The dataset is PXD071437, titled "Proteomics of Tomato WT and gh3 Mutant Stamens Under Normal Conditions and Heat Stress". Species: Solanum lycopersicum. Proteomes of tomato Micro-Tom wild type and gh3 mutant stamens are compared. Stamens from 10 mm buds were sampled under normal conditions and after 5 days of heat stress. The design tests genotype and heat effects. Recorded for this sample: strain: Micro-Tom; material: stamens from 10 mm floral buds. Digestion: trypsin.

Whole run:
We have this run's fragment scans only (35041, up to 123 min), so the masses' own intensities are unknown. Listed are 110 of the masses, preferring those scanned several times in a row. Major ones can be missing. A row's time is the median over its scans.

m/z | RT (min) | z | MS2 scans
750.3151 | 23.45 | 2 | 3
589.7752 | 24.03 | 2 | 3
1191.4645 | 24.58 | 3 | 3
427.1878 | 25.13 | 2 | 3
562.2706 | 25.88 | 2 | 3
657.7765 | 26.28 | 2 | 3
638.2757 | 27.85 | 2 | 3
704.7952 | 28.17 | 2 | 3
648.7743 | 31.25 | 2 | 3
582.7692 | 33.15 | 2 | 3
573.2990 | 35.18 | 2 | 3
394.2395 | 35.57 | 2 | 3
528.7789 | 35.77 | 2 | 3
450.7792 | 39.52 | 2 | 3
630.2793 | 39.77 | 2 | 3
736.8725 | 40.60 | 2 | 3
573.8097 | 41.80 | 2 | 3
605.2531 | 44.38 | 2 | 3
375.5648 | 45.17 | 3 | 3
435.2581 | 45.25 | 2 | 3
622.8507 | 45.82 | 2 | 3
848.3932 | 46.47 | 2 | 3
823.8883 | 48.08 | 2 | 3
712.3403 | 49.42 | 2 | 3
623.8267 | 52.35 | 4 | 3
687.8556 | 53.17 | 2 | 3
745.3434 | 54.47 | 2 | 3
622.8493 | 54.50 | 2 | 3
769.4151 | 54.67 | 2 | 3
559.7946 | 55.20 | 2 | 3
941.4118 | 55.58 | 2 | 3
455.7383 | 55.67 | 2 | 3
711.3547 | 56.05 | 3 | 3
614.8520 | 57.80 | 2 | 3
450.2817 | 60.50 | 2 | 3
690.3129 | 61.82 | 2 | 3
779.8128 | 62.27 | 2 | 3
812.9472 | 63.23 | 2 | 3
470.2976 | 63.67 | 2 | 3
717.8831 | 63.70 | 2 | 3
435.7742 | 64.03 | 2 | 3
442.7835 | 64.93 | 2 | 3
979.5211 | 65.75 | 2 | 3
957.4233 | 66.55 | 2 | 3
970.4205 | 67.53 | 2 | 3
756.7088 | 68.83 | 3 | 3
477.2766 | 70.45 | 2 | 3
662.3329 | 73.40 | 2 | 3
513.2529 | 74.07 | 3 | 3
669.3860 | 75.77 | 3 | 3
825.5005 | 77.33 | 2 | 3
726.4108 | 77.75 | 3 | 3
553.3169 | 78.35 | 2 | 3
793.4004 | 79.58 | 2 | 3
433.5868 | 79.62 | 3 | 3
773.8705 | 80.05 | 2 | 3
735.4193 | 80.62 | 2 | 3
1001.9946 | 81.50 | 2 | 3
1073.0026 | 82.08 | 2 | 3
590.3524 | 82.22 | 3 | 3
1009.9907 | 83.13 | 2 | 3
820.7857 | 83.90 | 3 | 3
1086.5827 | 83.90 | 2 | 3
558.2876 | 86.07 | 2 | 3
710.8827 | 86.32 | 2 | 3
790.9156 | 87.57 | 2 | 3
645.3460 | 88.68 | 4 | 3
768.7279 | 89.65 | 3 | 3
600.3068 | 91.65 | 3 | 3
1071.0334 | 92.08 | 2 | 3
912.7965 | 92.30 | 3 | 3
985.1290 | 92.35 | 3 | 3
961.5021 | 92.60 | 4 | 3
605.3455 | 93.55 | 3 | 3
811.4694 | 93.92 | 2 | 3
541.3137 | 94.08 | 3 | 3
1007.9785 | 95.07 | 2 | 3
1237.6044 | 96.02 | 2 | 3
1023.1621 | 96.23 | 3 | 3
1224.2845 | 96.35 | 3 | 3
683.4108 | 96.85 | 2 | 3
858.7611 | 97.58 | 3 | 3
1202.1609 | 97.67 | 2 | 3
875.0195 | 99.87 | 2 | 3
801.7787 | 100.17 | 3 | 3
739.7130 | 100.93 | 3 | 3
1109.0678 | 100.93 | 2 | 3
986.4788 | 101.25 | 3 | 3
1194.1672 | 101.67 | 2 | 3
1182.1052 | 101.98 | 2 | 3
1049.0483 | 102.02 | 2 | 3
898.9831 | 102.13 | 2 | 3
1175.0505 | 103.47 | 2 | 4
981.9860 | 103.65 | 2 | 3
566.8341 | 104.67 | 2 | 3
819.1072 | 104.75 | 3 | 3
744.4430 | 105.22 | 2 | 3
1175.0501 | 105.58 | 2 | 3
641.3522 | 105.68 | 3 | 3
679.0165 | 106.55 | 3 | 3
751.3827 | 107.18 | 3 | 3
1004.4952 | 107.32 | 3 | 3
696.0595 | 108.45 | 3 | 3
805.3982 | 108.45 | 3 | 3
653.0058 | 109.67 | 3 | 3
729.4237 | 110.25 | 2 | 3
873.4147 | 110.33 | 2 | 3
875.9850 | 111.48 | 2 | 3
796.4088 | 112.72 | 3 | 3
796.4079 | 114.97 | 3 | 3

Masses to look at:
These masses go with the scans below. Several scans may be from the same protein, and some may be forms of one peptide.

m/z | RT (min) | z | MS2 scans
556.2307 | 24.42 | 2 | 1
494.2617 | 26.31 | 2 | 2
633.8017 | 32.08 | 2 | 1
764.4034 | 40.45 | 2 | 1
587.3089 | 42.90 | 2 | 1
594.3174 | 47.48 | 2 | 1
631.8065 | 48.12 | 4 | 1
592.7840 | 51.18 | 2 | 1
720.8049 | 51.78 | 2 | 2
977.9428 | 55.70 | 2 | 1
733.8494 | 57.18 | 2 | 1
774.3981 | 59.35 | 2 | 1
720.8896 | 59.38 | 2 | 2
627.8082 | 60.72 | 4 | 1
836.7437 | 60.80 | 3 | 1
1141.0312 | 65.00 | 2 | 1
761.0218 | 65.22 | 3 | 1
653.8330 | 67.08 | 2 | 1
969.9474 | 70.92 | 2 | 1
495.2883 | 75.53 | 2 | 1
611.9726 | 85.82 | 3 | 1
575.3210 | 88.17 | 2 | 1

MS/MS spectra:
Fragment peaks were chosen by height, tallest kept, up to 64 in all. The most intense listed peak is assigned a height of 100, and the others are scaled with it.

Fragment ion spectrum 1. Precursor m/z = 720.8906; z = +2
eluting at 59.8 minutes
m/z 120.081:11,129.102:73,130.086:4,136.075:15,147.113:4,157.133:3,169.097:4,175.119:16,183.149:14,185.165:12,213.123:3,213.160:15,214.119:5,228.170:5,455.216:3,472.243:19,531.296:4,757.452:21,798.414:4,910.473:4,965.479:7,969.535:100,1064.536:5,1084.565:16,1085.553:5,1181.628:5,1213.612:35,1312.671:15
Candidate: KVEDPDLLENIR
Match confidence: firm
Protein: ACT domain-containing protein ACR (LOC101267668, A0A3Q7IPW3)
Peaks accounted for: 175.119 is y1 +R; 531.296 is y4 +ENI; 757.452 is y6 +LL; 969.535 is y8 +PD; 1084.565 is y9 +D; 1213.612 is y10 +E; 1312.671 is y11 +V; 228.170 is b2 +KV; 472.243 is b4 +ED; 910.473 is b8; 455.216 is b4-NH3

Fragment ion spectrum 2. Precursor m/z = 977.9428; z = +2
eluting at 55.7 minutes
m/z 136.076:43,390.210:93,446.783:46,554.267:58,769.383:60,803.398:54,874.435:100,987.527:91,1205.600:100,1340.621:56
Candidate: DESSPYAAM[+15.9949]LAAQDVSQR
Match confidence: good
Protein: PX domain-containing protein (A0A3Q7HZM0)
Peaks accounted for: 390.210 is y3 +SQR; 803.398 is y7; 874.435 is y8 +A; 987.527 is y9 +L; 1205.600 is y11 +AM[+15.9949]; 136.076 is Y immonium

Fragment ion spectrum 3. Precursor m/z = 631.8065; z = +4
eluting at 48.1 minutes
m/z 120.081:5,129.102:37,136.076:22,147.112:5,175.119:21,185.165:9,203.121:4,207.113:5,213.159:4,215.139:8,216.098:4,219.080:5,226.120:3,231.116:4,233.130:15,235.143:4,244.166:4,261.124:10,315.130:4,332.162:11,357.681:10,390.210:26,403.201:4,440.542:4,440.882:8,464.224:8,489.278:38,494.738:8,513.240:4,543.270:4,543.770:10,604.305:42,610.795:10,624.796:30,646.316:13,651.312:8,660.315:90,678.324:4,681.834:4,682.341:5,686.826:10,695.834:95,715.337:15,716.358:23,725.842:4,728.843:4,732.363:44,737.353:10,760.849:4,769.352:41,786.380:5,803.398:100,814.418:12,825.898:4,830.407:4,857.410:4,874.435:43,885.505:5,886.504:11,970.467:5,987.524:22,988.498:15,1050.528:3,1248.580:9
Compared with scan 2, this peptide measures about 569.33 Da heavier. The peaks in common include that scan's y3, y7, y8 and y9.
Candidate: VKADRDESSPYAAM[+15.9949]LAAQDVSQR
Match confidence: firm
Protein: PX domain-containing protein (A0A3Q7HZM0)
Peaks accounted for: 175.119 is y1 +R; 390.210 is y3 +SQ; 489.278 is y4 +V; 604.305 is y5 +D; 732.363 is y6 +Q; 803.398 is y7 +A; 874.435 is y8 +A; 987.524 is y9 +L; 494.738 is b9^2; 543.270 is b10^2 +P; 1248.580 is b11 +Y; 624.796 is b11^2; 660.315 is b12^2 +A; 440.542 is b12^3; 695.834 is b13^2 +A; 464.224 is b13^3; 769.352 is b14^2 +M[+15.9949]; 513.240 is b14^3; 825.898 is b15^2 +L; 715.337 is y6-NH3; 357.681 is y6-H2O^2; 786.380 is y7-NH3; 857.410 is y8-NH3; 970.467 is b9-H2O; 651.312 is b12-H2O^2; 686.826 is b13-H2O^2; 216.098 is int. SQ; 219.080 is int. AM[+15.9949]; 233.130 is int. PY-CO; 261.124 is int. PY; 315.130 is int. AQD; 332.162 is int. PYA; 403.201 is int. PYAA; 136.076 is Y immonium

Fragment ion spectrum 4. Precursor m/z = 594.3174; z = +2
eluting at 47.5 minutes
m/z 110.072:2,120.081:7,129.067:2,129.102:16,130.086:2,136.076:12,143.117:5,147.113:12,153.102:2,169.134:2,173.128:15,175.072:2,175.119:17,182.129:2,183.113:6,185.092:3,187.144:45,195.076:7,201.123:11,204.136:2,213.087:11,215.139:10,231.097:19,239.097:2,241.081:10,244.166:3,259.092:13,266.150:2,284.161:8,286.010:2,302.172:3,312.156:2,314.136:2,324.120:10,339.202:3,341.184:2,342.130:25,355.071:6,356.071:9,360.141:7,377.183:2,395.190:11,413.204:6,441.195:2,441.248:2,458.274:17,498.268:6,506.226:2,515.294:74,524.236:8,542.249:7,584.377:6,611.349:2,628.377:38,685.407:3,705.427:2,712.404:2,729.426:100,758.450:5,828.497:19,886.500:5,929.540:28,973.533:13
Candidate: EETVTLGPSVR
Match confidence: firm
Protein: a variant or close relative of PX domain-containing protein (A0A3Q7HZM0)
Peaks accounted for: 175.119 is y1 +R; 458.274 is y4 +PSV; 515.294 is y5 +G; 628.377 is y6 +L; 729.426 is y7 +T; 828.497 is y8 +V; 929.540 is y9 +T; 259.092 is b2 +EE; 360.141 is b3 +T; 441.248 is y4-NH3; 498.268 is y5-NH3; 611.349 is y6-NH3; 712.404 is y7-NH3; 241.081 is b2-H2O; 342.130 is b3-H2O; 441.195 is b4-H2O; 542.249 is b5-H2O; 231.097 is a2; 173.128 is int. TV-CO; 183.113 is int. TV-H2O; 185.092 is int. PS; 187.144 is int. TL-CO; 201.123 is int. TV; 215.139 is int. TL; 266.150 is int. PSV-H2O; 284.161 is int. PSV; 302.172 is int. TVT; 341.184 is int. GPSV

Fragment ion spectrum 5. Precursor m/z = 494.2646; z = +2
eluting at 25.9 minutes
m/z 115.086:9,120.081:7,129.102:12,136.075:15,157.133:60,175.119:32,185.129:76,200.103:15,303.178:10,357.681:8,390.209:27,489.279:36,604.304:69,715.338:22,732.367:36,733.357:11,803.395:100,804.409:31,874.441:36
Against scan 2, this peptide measures about 967.36 Da lighter. Recurring here: scan 2's y3, y7 and y8.
Candidate: LAAQDVSQR
Match confidence: firm
Protein: PX domain-containing protein (A0A3Q7HZM0)
Peaks accounted for: 175.119 is y1 +R; 303.178 is y2 +Q; 390.209 is y3 +S; 489.279 is y4 +V; 604.304 is y5 +D; 732.367 is y6 +Q; 803.395 is y7 +A; 874.441 is y8 +A; 185.129 is b2 +LA; 715.338 is y6-NH3; 357.681 is y6-H2O^2; 157.133 is a2; 200.103 is int. AQ

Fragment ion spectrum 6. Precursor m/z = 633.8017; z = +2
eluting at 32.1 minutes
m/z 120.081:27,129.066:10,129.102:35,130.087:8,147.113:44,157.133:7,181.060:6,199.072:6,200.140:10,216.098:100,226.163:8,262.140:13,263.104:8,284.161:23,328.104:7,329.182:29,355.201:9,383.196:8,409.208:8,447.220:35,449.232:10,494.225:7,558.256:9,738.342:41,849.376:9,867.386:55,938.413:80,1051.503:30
Candidate: TNLAEYQGNEK
Match confidence: firm
Protein: PX domain-containing protein (A0A3Q7HZM0)
Peaks accounted for: 147.113 is y1 +K; 447.220 is y4 +GNE; 738.342 is y6 +YQ; 867.386 is y7 +E; 938.413 is y8 +A; 1051.503 is y9 +L; 216.098 is b2 +TN; 329.182 is b3 +L; 129.102 is y1-H2O; 130.087 is y1-NH3; 558.256 is y5-NH3; 849.376 is y7-H2O; 199.072 is b2-NH3; 383.196 is b4-NH3

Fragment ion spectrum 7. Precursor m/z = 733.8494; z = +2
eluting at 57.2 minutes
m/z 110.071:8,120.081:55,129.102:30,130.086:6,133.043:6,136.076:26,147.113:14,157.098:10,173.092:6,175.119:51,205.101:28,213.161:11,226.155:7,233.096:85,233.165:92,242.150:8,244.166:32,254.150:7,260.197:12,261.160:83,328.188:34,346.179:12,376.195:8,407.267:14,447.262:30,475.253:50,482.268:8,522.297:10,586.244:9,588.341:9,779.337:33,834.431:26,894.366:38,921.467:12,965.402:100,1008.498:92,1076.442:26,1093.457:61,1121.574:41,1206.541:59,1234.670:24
Candidate: IFLQADEQTMDR
Match confidence: firm
Protein: PX domain-containing protein (A0A3Q7HZM0)
Peaks accounted for: 175.119 is y1 +R; 779.337 is y6; 894.366 is y7 +D; 965.402 is y8 +A; 1093.457 is y9 +Q; 1206.541 is y10 +L; 261.160 is b2 +IF; 233.165 is a2; 205.101 is int. TM-CO; 233.096 is int. TM; 242.150 is int. LQ; 120.081 is F immonium

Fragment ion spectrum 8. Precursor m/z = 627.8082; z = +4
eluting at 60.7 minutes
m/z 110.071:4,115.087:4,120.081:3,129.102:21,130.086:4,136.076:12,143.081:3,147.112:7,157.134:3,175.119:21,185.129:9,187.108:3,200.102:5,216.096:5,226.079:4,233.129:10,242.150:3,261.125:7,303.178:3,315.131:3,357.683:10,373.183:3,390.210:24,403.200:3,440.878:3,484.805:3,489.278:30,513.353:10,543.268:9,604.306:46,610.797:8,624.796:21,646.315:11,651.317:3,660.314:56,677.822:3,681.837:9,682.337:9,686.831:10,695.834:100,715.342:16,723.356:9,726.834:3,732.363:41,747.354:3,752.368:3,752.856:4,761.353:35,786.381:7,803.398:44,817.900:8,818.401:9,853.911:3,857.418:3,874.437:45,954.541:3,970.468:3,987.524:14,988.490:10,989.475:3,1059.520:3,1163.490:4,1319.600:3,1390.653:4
Relative to scan 3, this peptide measures about 15.99 Da lighter. The peaks in common include scan 3's y1, y3, y4, y5, y6, y7, y8 and y9. Moved by the same mass, divided by the ion's charge: that scan's b14^2 to 761.353, b15^2 to 817.900.
Candidate: VKADRDESSPYAAMLAAQDVSQR
Match confidence: firm
Protein: PX domain-containing protein (A0A3Q7HZM0)
Peaks accounted for: 175.119 is y1 +R; 303.178 is y2 +Q; 390.210 is y3 +S; 489.278 is y4 +V; 604.306 is y5 +D; 732.363 is y6 +Q; 803.398 is y7 +A; 874.437 is y8 +A; 987.524 is y9 +L; 543.268 is b10^2; 624.796 is b11^2 +Y; 660.314 is b12^2 +A; 1390.653 is b13 +A; 695.834 is b13^2; 761.353 is b14^2 +M; 817.900 is b15^2 +L; 373.183 is y3-NH3; 715.342 is y6-NH3; 357.683 is y6-H2O^2; 786.381 is y7-NH3; 857.418 is y8-NH3; 752.368 is y14-NH3^2; 970.468 is b9-H2O; 686.831 is b13-H2O^2; 115.087 is int. AA-CO; 143.081 is int. AA; 157.134 is int. LA-CO; 185.129 is int. LA; 187.108 is int. VS; 200.102 is int. AQ; 216.096 is int. SQ; 233.129 is int. PY-CO; 261.125 is int. PY; 315.131 is int. AQD; 403.200 is int. PYAA; 136.076 is Y immonium; 818.401 is b15^2 M+1

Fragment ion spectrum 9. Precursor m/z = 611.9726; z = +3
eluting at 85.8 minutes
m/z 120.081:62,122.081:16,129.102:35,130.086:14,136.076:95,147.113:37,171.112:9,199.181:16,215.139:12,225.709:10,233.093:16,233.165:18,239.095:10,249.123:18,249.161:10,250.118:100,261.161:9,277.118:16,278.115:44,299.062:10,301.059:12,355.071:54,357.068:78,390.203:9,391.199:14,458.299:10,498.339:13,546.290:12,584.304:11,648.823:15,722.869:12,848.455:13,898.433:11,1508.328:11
Candidate: NYIFELEEHLAEAQK
Match confidence: good
Protein: PX domain-containing protein (A0A3Q7HZM0)
Peaks accounted for: 147.113 is y1 +K; 546.290 is y5; 584.304 is y10^2; 648.823 is y11^2 +E; 278.115 is b2 +NY; 391.199 is b3 +I; 129.102 is y1-H2O; 130.086 is y1-NH3; 390.203 is y7-NH3^2; 250.118 is a2; 233.165 is int. IF-CO; 249.123 is int. FE-CO; 261.161 is int. IF; 277.118 is int. FE; 120.081 is F immonium; 136.076 is Y immonium

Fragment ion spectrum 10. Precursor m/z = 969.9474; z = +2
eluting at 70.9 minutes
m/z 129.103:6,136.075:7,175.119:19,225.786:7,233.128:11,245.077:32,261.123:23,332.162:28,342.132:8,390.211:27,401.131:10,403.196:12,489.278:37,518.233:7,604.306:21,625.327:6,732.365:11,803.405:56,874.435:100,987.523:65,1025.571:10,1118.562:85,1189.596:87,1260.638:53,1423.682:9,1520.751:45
Against scan 2, the neutral mass is about 15.99 Da lighter. Shared peaks include that scan's y3, y7, y8 and y9. Shifted by that mass: scan 2's y11 to 1189.596.
Candidate: DESSPYAAMLAAQDVSQR
Match confidence: firm
Protein: PX domain-containing protein (A0A3Q7HZM0)
Peaks accounted for: 175.119 is y1 +R; 390.211 is y3 +SQ; 489.278 is y4 +V; 604.306 is y5 +D; 732.365 is y6 +Q; 803.405 is y7 +A; 874.435 is y8 +A; 987.523 is y9 +L; 1118.562 is y10 +M; 1189.596 is y11 +A; 1260.638 is y12 +A; 1520.751 is y14 +PY; 245.077 is b2 +DE; 401.131 is b4-H2O; 233.128 is int. PY-CO; 261.123 is int. PY; 332.162 is int. PYA; 403.196 is int. PYAA; 136.075 is Y immonium

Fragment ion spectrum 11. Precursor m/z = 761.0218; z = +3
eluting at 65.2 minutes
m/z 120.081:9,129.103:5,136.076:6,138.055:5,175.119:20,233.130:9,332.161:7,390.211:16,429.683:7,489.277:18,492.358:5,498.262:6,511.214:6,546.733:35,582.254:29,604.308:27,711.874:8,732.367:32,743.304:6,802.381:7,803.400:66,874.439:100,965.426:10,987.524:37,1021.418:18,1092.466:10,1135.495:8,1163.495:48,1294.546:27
Relative to scan 8, this peptide measures about 227.16 Da lighter. Recurring here: that scan's y1, y3, y4, y5, y6, y7, y8 and y9. Moved by the same mass, divided by the ion's charge: scan 8's b10^2 to 429.683 (b8^2 here), b11^2 to 511.214 (b9^2 here), b12^2 to 546.733 (b10^2 here), b13 to 1163.495 (b11 here), b13^2 to 582.254 (b11^2 here).
Candidate: ADRDESSPYAAMLAAQDVSQR
Match confidence: firm
Protein: PX domain-containing protein (A0A3Q7HZM0)
Peaks accounted for: 175.119 is y1 +R; 390.211 is y3 +SQ; 489.277 is y4 +V; 604.308 is y5 +D; 732.367 is y6 +Q; 803.400 is y7 +A; 874.439 is y8 +A; 987.524 is y9 +L; 429.683 is b8^2; 1021.418 is b9 +Y; 511.214 is b9^2; 1092.466 is b10 +A; 546.733 is b10^2; 1163.495 is b11 +A; 582.254 is b11^2; 1294.546 is b12 +M; 743.304 is b7-H2O; 1135.495 is a11; 332.161 is int. PYA; 136.076 is Y immonium

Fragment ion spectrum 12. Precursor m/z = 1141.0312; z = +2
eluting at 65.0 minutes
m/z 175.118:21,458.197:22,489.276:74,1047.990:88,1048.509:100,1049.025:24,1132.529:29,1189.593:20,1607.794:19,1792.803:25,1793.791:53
Compared with scan 10, the neutral mass is about 342.17 Da heavier. Recurring here: that scan's y1, y4 and y11.
Candidate: ADRDESSPYAAMLAAQDVSQR
Match confidence: good
Protein: PX domain-containing protein (A0A3Q7HZM0)
Peaks accounted for: 175.118 is y1 +R; 489.276 is y4 +VSQ; 1189.593 is y11; 1047.990 is y19^2; 458.197 is b4

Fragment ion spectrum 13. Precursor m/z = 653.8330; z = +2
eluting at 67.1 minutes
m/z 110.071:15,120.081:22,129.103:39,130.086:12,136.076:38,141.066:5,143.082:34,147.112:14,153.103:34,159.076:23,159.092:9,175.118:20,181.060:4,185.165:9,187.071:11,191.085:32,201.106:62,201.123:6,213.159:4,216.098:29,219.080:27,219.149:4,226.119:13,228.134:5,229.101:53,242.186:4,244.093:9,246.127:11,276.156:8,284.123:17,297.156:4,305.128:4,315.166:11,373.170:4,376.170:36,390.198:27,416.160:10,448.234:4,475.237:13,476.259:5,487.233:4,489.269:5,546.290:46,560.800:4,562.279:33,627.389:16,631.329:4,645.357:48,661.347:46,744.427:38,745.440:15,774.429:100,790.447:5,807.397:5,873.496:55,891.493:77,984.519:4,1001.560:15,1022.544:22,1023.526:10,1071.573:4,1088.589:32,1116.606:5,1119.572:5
Candidate: SMSQVLVNC[+57.0215]LR
Match confidence: firm
Protein: ACT domain-containing protein ACR (LOC101267668, A0A3Q7IPW3)
Peaks accounted for: 175.118 is y1 +R; 448.234 is y3 +C[+57.0215]L; 562.279 is y4 +N; 661.347 is y5 +V; 774.429 is y6 +L; 873.496 is y7 +V; 1001.560 is y8 +Q; 1088.589 is y9 +S; 219.080 is b2 +SM; 984.519 is y8-NH3; 1071.573 is y9-NH3; 416.160 is b4-H2O; 191.085 is a2; 297.156 is int. SQV-H2O; 315.166 is int. SQV; 487.233 is int. LVNC[+57.0215]
Probably co-isolated: DAPMFVVGVNEK (2+, m/z 653.33): 147.112 is y1; 187.071 is b2; 276.156 is y2; 284.123 is b3; 390.198 is y3; 489.269 is y4; 546.290 is y5; 645.357 is y6; 744.427 is y7; 891.493 is y8

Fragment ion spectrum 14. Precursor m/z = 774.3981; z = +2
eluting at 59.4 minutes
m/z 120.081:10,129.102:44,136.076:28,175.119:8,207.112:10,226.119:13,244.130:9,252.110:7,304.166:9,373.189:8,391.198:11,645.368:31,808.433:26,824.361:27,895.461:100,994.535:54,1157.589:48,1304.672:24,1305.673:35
Candidate: DKFYVSYGGAALTR
Match confidence: firm
Protein: ACT domain-containing protein ACR (LOC101267668, A0A3Q7IPW3)
Peaks accounted for: 175.119 is y1 +R; 645.368 is y7; 808.433 is y8 +Y; 895.461 is y9 +S; 994.535 is y10 +V; 1157.589 is y11 +Y; 1304.672 is y12 +F; 244.130 is b2 +DK; 391.198 is b3 +F; 226.119 is b2-H2O; 373.189 is b3-H2O; 120.081 is F immonium; 136.076 is Y immonium; 1305.673 is y12 M+1

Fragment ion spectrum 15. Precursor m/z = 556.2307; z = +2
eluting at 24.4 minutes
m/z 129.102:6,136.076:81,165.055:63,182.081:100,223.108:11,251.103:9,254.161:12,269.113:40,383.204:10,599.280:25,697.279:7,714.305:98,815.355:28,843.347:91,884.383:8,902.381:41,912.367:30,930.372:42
Candidate: RPETDDESY
Match confidence: firm
Protein: ACT domain-containing protein ACR (LOC101267668, A0A3Q7IPW3)
Peaks accounted for: 182.081 is y1 +Y; 269.113 is y2 +S; 254.161 is b2 +RP; 383.204 is b3 +E; 599.280 is b5 +TD; 714.305 is b6 +D; 843.347 is b7 +E; 930.372 is b8 +S; 251.103 is y2-H2O; 697.279 is b6-NH3; 912.367 is b8-H2O; 815.355 is a7; 902.381 is a8; 136.076 is Y immonium

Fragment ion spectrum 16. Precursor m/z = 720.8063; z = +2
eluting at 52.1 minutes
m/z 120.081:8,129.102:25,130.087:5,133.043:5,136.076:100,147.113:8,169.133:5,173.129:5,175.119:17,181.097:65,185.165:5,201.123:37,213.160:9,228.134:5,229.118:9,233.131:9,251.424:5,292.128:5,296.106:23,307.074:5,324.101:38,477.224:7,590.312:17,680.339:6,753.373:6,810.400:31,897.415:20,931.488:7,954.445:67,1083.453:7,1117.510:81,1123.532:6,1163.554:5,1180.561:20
Candidate: YC[+57.0215]YGSGYLAC[+57.0215]AR
Match confidence: firm
Protein: PX domain-containing protein (A0A3Q7HZM0)
Peaks accounted for: 175.119 is y1 +R; 477.224 is y4 +AC[+57.0215]A; 590.312 is y5 +L; 753.373 is y6 +Y; 810.400 is y7 +G; 897.415 is y8 +S; 954.445 is y9 +G; 1117.510 is y10 +Y; 324.101 is b2 +YC[+57.0215]; 296.106 is a2; 133.043 is C(cam) immonium; 136.076 is Y immonium

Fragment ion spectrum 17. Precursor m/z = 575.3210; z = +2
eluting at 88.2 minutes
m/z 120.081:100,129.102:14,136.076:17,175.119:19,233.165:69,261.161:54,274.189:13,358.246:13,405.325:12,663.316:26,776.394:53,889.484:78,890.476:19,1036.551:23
Candidate: IFLLMEEVR
Match confidence: firm
Protein: PX domain-containing protein (A0A3Q7HZM0)
Peaks accounted for: 175.119 is y1 +R; 274.189 is y2 +V; 663.316 is y5 +MEE; 776.394 is y6 +L; 889.484 is y7 +L; 1036.551 is y8 +F; 261.161 is b2 +IF; 233.165 is a2; 120.081 is F immonium

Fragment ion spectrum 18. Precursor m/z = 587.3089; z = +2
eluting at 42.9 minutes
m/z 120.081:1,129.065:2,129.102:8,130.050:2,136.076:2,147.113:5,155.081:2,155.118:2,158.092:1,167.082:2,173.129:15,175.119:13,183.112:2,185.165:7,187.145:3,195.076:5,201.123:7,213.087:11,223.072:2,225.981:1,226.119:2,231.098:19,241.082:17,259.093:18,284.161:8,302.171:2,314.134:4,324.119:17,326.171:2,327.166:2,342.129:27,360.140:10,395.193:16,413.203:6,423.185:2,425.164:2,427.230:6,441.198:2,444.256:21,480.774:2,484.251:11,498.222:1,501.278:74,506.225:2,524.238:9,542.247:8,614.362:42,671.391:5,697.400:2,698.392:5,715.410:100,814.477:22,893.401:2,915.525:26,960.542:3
Candidate: EETVTLGPATR
Match confidence: firm
Protein: PX domain-containing protein (A0A3Q7HZM0)
Peaks accounted for: 175.119 is y1 +R; 444.256 is y4 +PAT; 501.278 is y5 +G; 614.362 is y6 +L; 715.410 is y7 +T; 814.477 is y8 +V; 915.525 is y9 +T; 259.093 is b2 +EE; 360.140 is b3 +T; 158.092 is y1-NH3; 427.230 is y4-NH3; 484.251 is y5-NH3; 697.400 is y7-H2O; 241.082 is b2-H2O; 342.129 is b3-H2O; 441.198 is b4-H2O; 542.247 is b5-H2O; 231.098 is a2; 155.081 is int. GP; 173.129 is int. TV-CO; 183.112 is int. TV-H2O; 201.123 is int. TV; 226.119 is int. GPA; 284.161 is int. TVT-H2O; 302.171 is int. TVT; 327.166 is int. GPAT

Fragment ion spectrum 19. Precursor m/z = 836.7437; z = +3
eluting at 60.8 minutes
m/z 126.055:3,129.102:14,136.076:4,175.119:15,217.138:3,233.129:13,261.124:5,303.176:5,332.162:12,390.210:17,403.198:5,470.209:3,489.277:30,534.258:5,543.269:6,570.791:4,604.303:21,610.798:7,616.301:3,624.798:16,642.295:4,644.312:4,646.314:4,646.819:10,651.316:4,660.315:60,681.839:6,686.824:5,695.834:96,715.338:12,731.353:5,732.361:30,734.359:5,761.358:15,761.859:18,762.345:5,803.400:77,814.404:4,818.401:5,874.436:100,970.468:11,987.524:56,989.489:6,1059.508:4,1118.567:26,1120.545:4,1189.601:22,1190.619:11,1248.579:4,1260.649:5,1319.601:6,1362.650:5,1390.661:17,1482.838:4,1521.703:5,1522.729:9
The same neutral mass as scan 8, in a different charge state and at about the same time. Shared peaks include scan 8's y2, y3, y4, y5, y6, y7, y8 and y9.
Candidate: VKADRDESSPYAAMLAAQDVSQR
Match confidence: firm
Protein: PX domain-containing protein (A0A3Q7HZM0)
Peaks accounted for: 175.119 is y1 +R; 303.176 is y2 +Q; 390.210 is y3 +S; 489.277 is y4 +V; 604.303 is y5 +D; 732.361 is y6 +Q; 803.400 is y7 +A; 874.436 is y8 +A; 987.524 is y9 +L; 1118.567 is y10 +M; 1189.601 is y11 +A; 1260.649 is y12 +A; 814.404 is b7; 543.269 is b10^2 +SSP; 1248.579 is b11 +Y; 624.798 is b11^2; 660.315 is b12^2 +A; 1390.661 is b13 +A; 695.834 is b13^2; 1521.703 is b14 +M; 761.358 is b14^2; 715.338 is y6-NH3; 970.468 is b9-H2O; 534.258 is b10-H2O^2; 651.316 is b12-H2O^2; 686.824 is b13-H2O^2; 233.129 is int. PY-CO; 261.124 is int. PY; 332.162 is int. PYA; 403.198 is int. PYAA; 136.076 is Y immonium; 761.859 is b14^2 M+1

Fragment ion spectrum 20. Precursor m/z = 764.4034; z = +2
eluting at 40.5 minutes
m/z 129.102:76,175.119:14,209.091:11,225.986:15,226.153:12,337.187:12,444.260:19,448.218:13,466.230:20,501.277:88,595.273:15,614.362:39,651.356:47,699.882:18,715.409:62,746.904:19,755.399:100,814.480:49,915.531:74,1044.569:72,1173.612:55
Against scan 18, this peptide measures about 354.19 Da heavier. Recurring here: scan 18's y1, y4, y5, y6, y7, y8 and y9.
Candidate: EPKEETVTLGPATR
Match confidence: firm
Protein: PX domain-containing protein (A0A3Q7HZM0)
Peaks accounted for: 175.119 is y1 +R; 444.260 is y4 +PAT; 501.277 is y5 +G; 614.362 is y6 +L; 715.409 is y7 +T; 814.480 is y8 +V; 915.531 is y9 +T; 1044.569 is y10 +E; 1173.612 is y11 +E; 651.356 is y12^2 +K; 699.882 is y13^2 +P; 209.091 is b2-H2O; 337.187 is b3-H2O; 466.230 is b4-H2O; 595.273 is b5-H2O; 755.399 is p-H2O^2; 226.153 is int. PK

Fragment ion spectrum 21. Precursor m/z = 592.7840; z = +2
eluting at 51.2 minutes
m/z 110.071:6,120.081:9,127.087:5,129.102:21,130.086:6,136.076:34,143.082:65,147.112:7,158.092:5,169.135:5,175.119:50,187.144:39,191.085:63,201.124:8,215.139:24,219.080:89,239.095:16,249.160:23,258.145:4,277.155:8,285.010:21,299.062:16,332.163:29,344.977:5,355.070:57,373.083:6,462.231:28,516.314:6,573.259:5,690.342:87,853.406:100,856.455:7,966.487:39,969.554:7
Candidate: SMLYVETADR
Match confidence: firm
Protein: ACT domain-containing protein ACR (LOC101267668, A0A3Q7IPW3)
Peaks accounted for: 175.119 is y1 +R; 462.231 is y4 +TAD; 690.342 is y6 +VE; 853.406 is y7 +Y; 966.487 is y8 +L; 219.080 is b2 +SM; 332.163 is b3 +L; 158.092 is y1-NH3; 573.259 is y5-H2O; 191.085 is a2; 249.160 is int. LY-CO; 277.155 is int. LY; 136.076 is Y immonium

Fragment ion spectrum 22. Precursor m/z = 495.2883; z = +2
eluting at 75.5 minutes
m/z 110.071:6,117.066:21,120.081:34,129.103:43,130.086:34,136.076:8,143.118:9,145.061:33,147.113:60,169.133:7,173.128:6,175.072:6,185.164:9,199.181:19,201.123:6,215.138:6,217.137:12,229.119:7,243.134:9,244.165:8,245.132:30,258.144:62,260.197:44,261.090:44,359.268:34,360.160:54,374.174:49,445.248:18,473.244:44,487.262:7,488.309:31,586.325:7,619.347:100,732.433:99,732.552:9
Candidate: SGLLMEVIK
Match confidence: firm
Protein: ACT domain-containing protein ACR (LOC101267668, A0A3Q7IPW3)
Peaks accounted for: 147.113 is y1 +K; 260.197 is y2 +I; 359.268 is y3 +V; 488.309 is y4 +E; 619.347 is y5 +M; 732.433 is y6 +L; 145.061 is b2 +SG; 258.144 is b3 +L; 129.103 is y1-H2O; 130.086 is y1-NH3; 117.066 is a2; 201.123 is int. EV-CO; 217.137 is int. LM-CO; 229.119 is int. EV; 245.132 is int. LM; 261.090 is int. ME; 360.160 is int. MEV; 374.174 is int. LME; 473.244 is int. LMEV; 487.262 is int. LLME

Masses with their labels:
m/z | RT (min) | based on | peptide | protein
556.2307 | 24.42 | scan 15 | RPETDDESY | ACT domain-containing protein ACR (A0A3Q7IPW3)
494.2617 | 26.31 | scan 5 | LAAQDVSQR | PX domain-containing protein (A0A3Q7HZM0)
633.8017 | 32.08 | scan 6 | TNLAEYQGNEK | PX domain-containing protein (A0A3Q7HZM0)
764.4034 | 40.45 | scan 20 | EPKEETVTLGPATR | PX domain-containing protein (A0A3Q7HZM0)
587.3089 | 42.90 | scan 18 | EETVTLGPATR | PX domain-containing protein (A0A3Q7HZM0)
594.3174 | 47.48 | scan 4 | EETVTLGPSVR | a variant or close relative of PX domain-containing protein (A0A3Q7HZM0)
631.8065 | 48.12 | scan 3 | VKADRDESSPYAAM[+15.9949]LAAQDVSQR | PX domain-containing protein (A0A3Q7HZM0)
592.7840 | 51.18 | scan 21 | SMLYVETADR | ACT domain-containing protein ACR (A0A3Q7IPW3)
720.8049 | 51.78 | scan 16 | YC[+57.0215]YGSGYLAC[+57.0215]AR | PX domain-containing protein (A0A3Q7HZM0)
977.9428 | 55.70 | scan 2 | DESSPYAAM[+15.9949]LAAQDVSQR | PX domain-containing protein (A0A3Q7HZM0)
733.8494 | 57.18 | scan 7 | IFLQADEQTMDR | PX domain-containing protein (A0A3Q7HZM0)
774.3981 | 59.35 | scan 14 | DKFYVSYGGAALTR | ACT domain-containing protein ACR (A0A3Q7IPW3)
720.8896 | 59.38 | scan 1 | KVEDPDLLENIR | ACT domain-containing protein ACR (A0A3Q7IPW3)
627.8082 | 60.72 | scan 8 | VKADRDESSPYAAMLAAQDVSQR | PX domain-containing protein (A0A3Q7HZM0)
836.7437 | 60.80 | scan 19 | VKADRDESSPYAAMLAAQDVSQR | PX domain-containing protein (A0A3Q7HZM0)
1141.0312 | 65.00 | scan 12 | ADRDESSPYAAMLAAQDVSQR | PX domain-containing protein (A0A3Q7HZM0)
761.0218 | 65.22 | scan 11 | ADRDESSPYAAMLAAQDVSQR | PX domain-containing protein (A0A3Q7HZM0)
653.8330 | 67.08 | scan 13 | SMSQVLVNC[+57.0215]LR | ACT domain-containing protein ACR (A0A3Q7IPW3)
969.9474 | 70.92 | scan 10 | DESSPYAAMLAAQDVSQR | PX domain-containing protein (A0A3Q7HZM0)
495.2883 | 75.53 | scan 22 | SGLLMEVIK | ACT domain-containing protein ACR (A0A3Q7IPW3)
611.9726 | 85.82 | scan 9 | NYIFELEEHLAEAQK | PX domain-containing protein (A0A3Q7HZM0)
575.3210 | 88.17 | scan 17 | IFLLMEEVR | PX domain-containing protein (A0A3Q7HZM0)

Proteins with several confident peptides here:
- Scans 1, 13, 14, 15, 21 and 22: 6 peptides of ACT domain-containing protein ACR (LOC101267668, A0A3Q7IPW3). These scans cover residues 151-162, 213-231, 254-278 and 283-291 of its 291 residues.
- Scans 2, 3, 4, 5, 6, 7, 8, 9, 10, 11, 12, 16, 17, 18, 19 and 20: 12 peptides of PX domain-containing protein (A0A3Q7HZM0) or of its close relatives.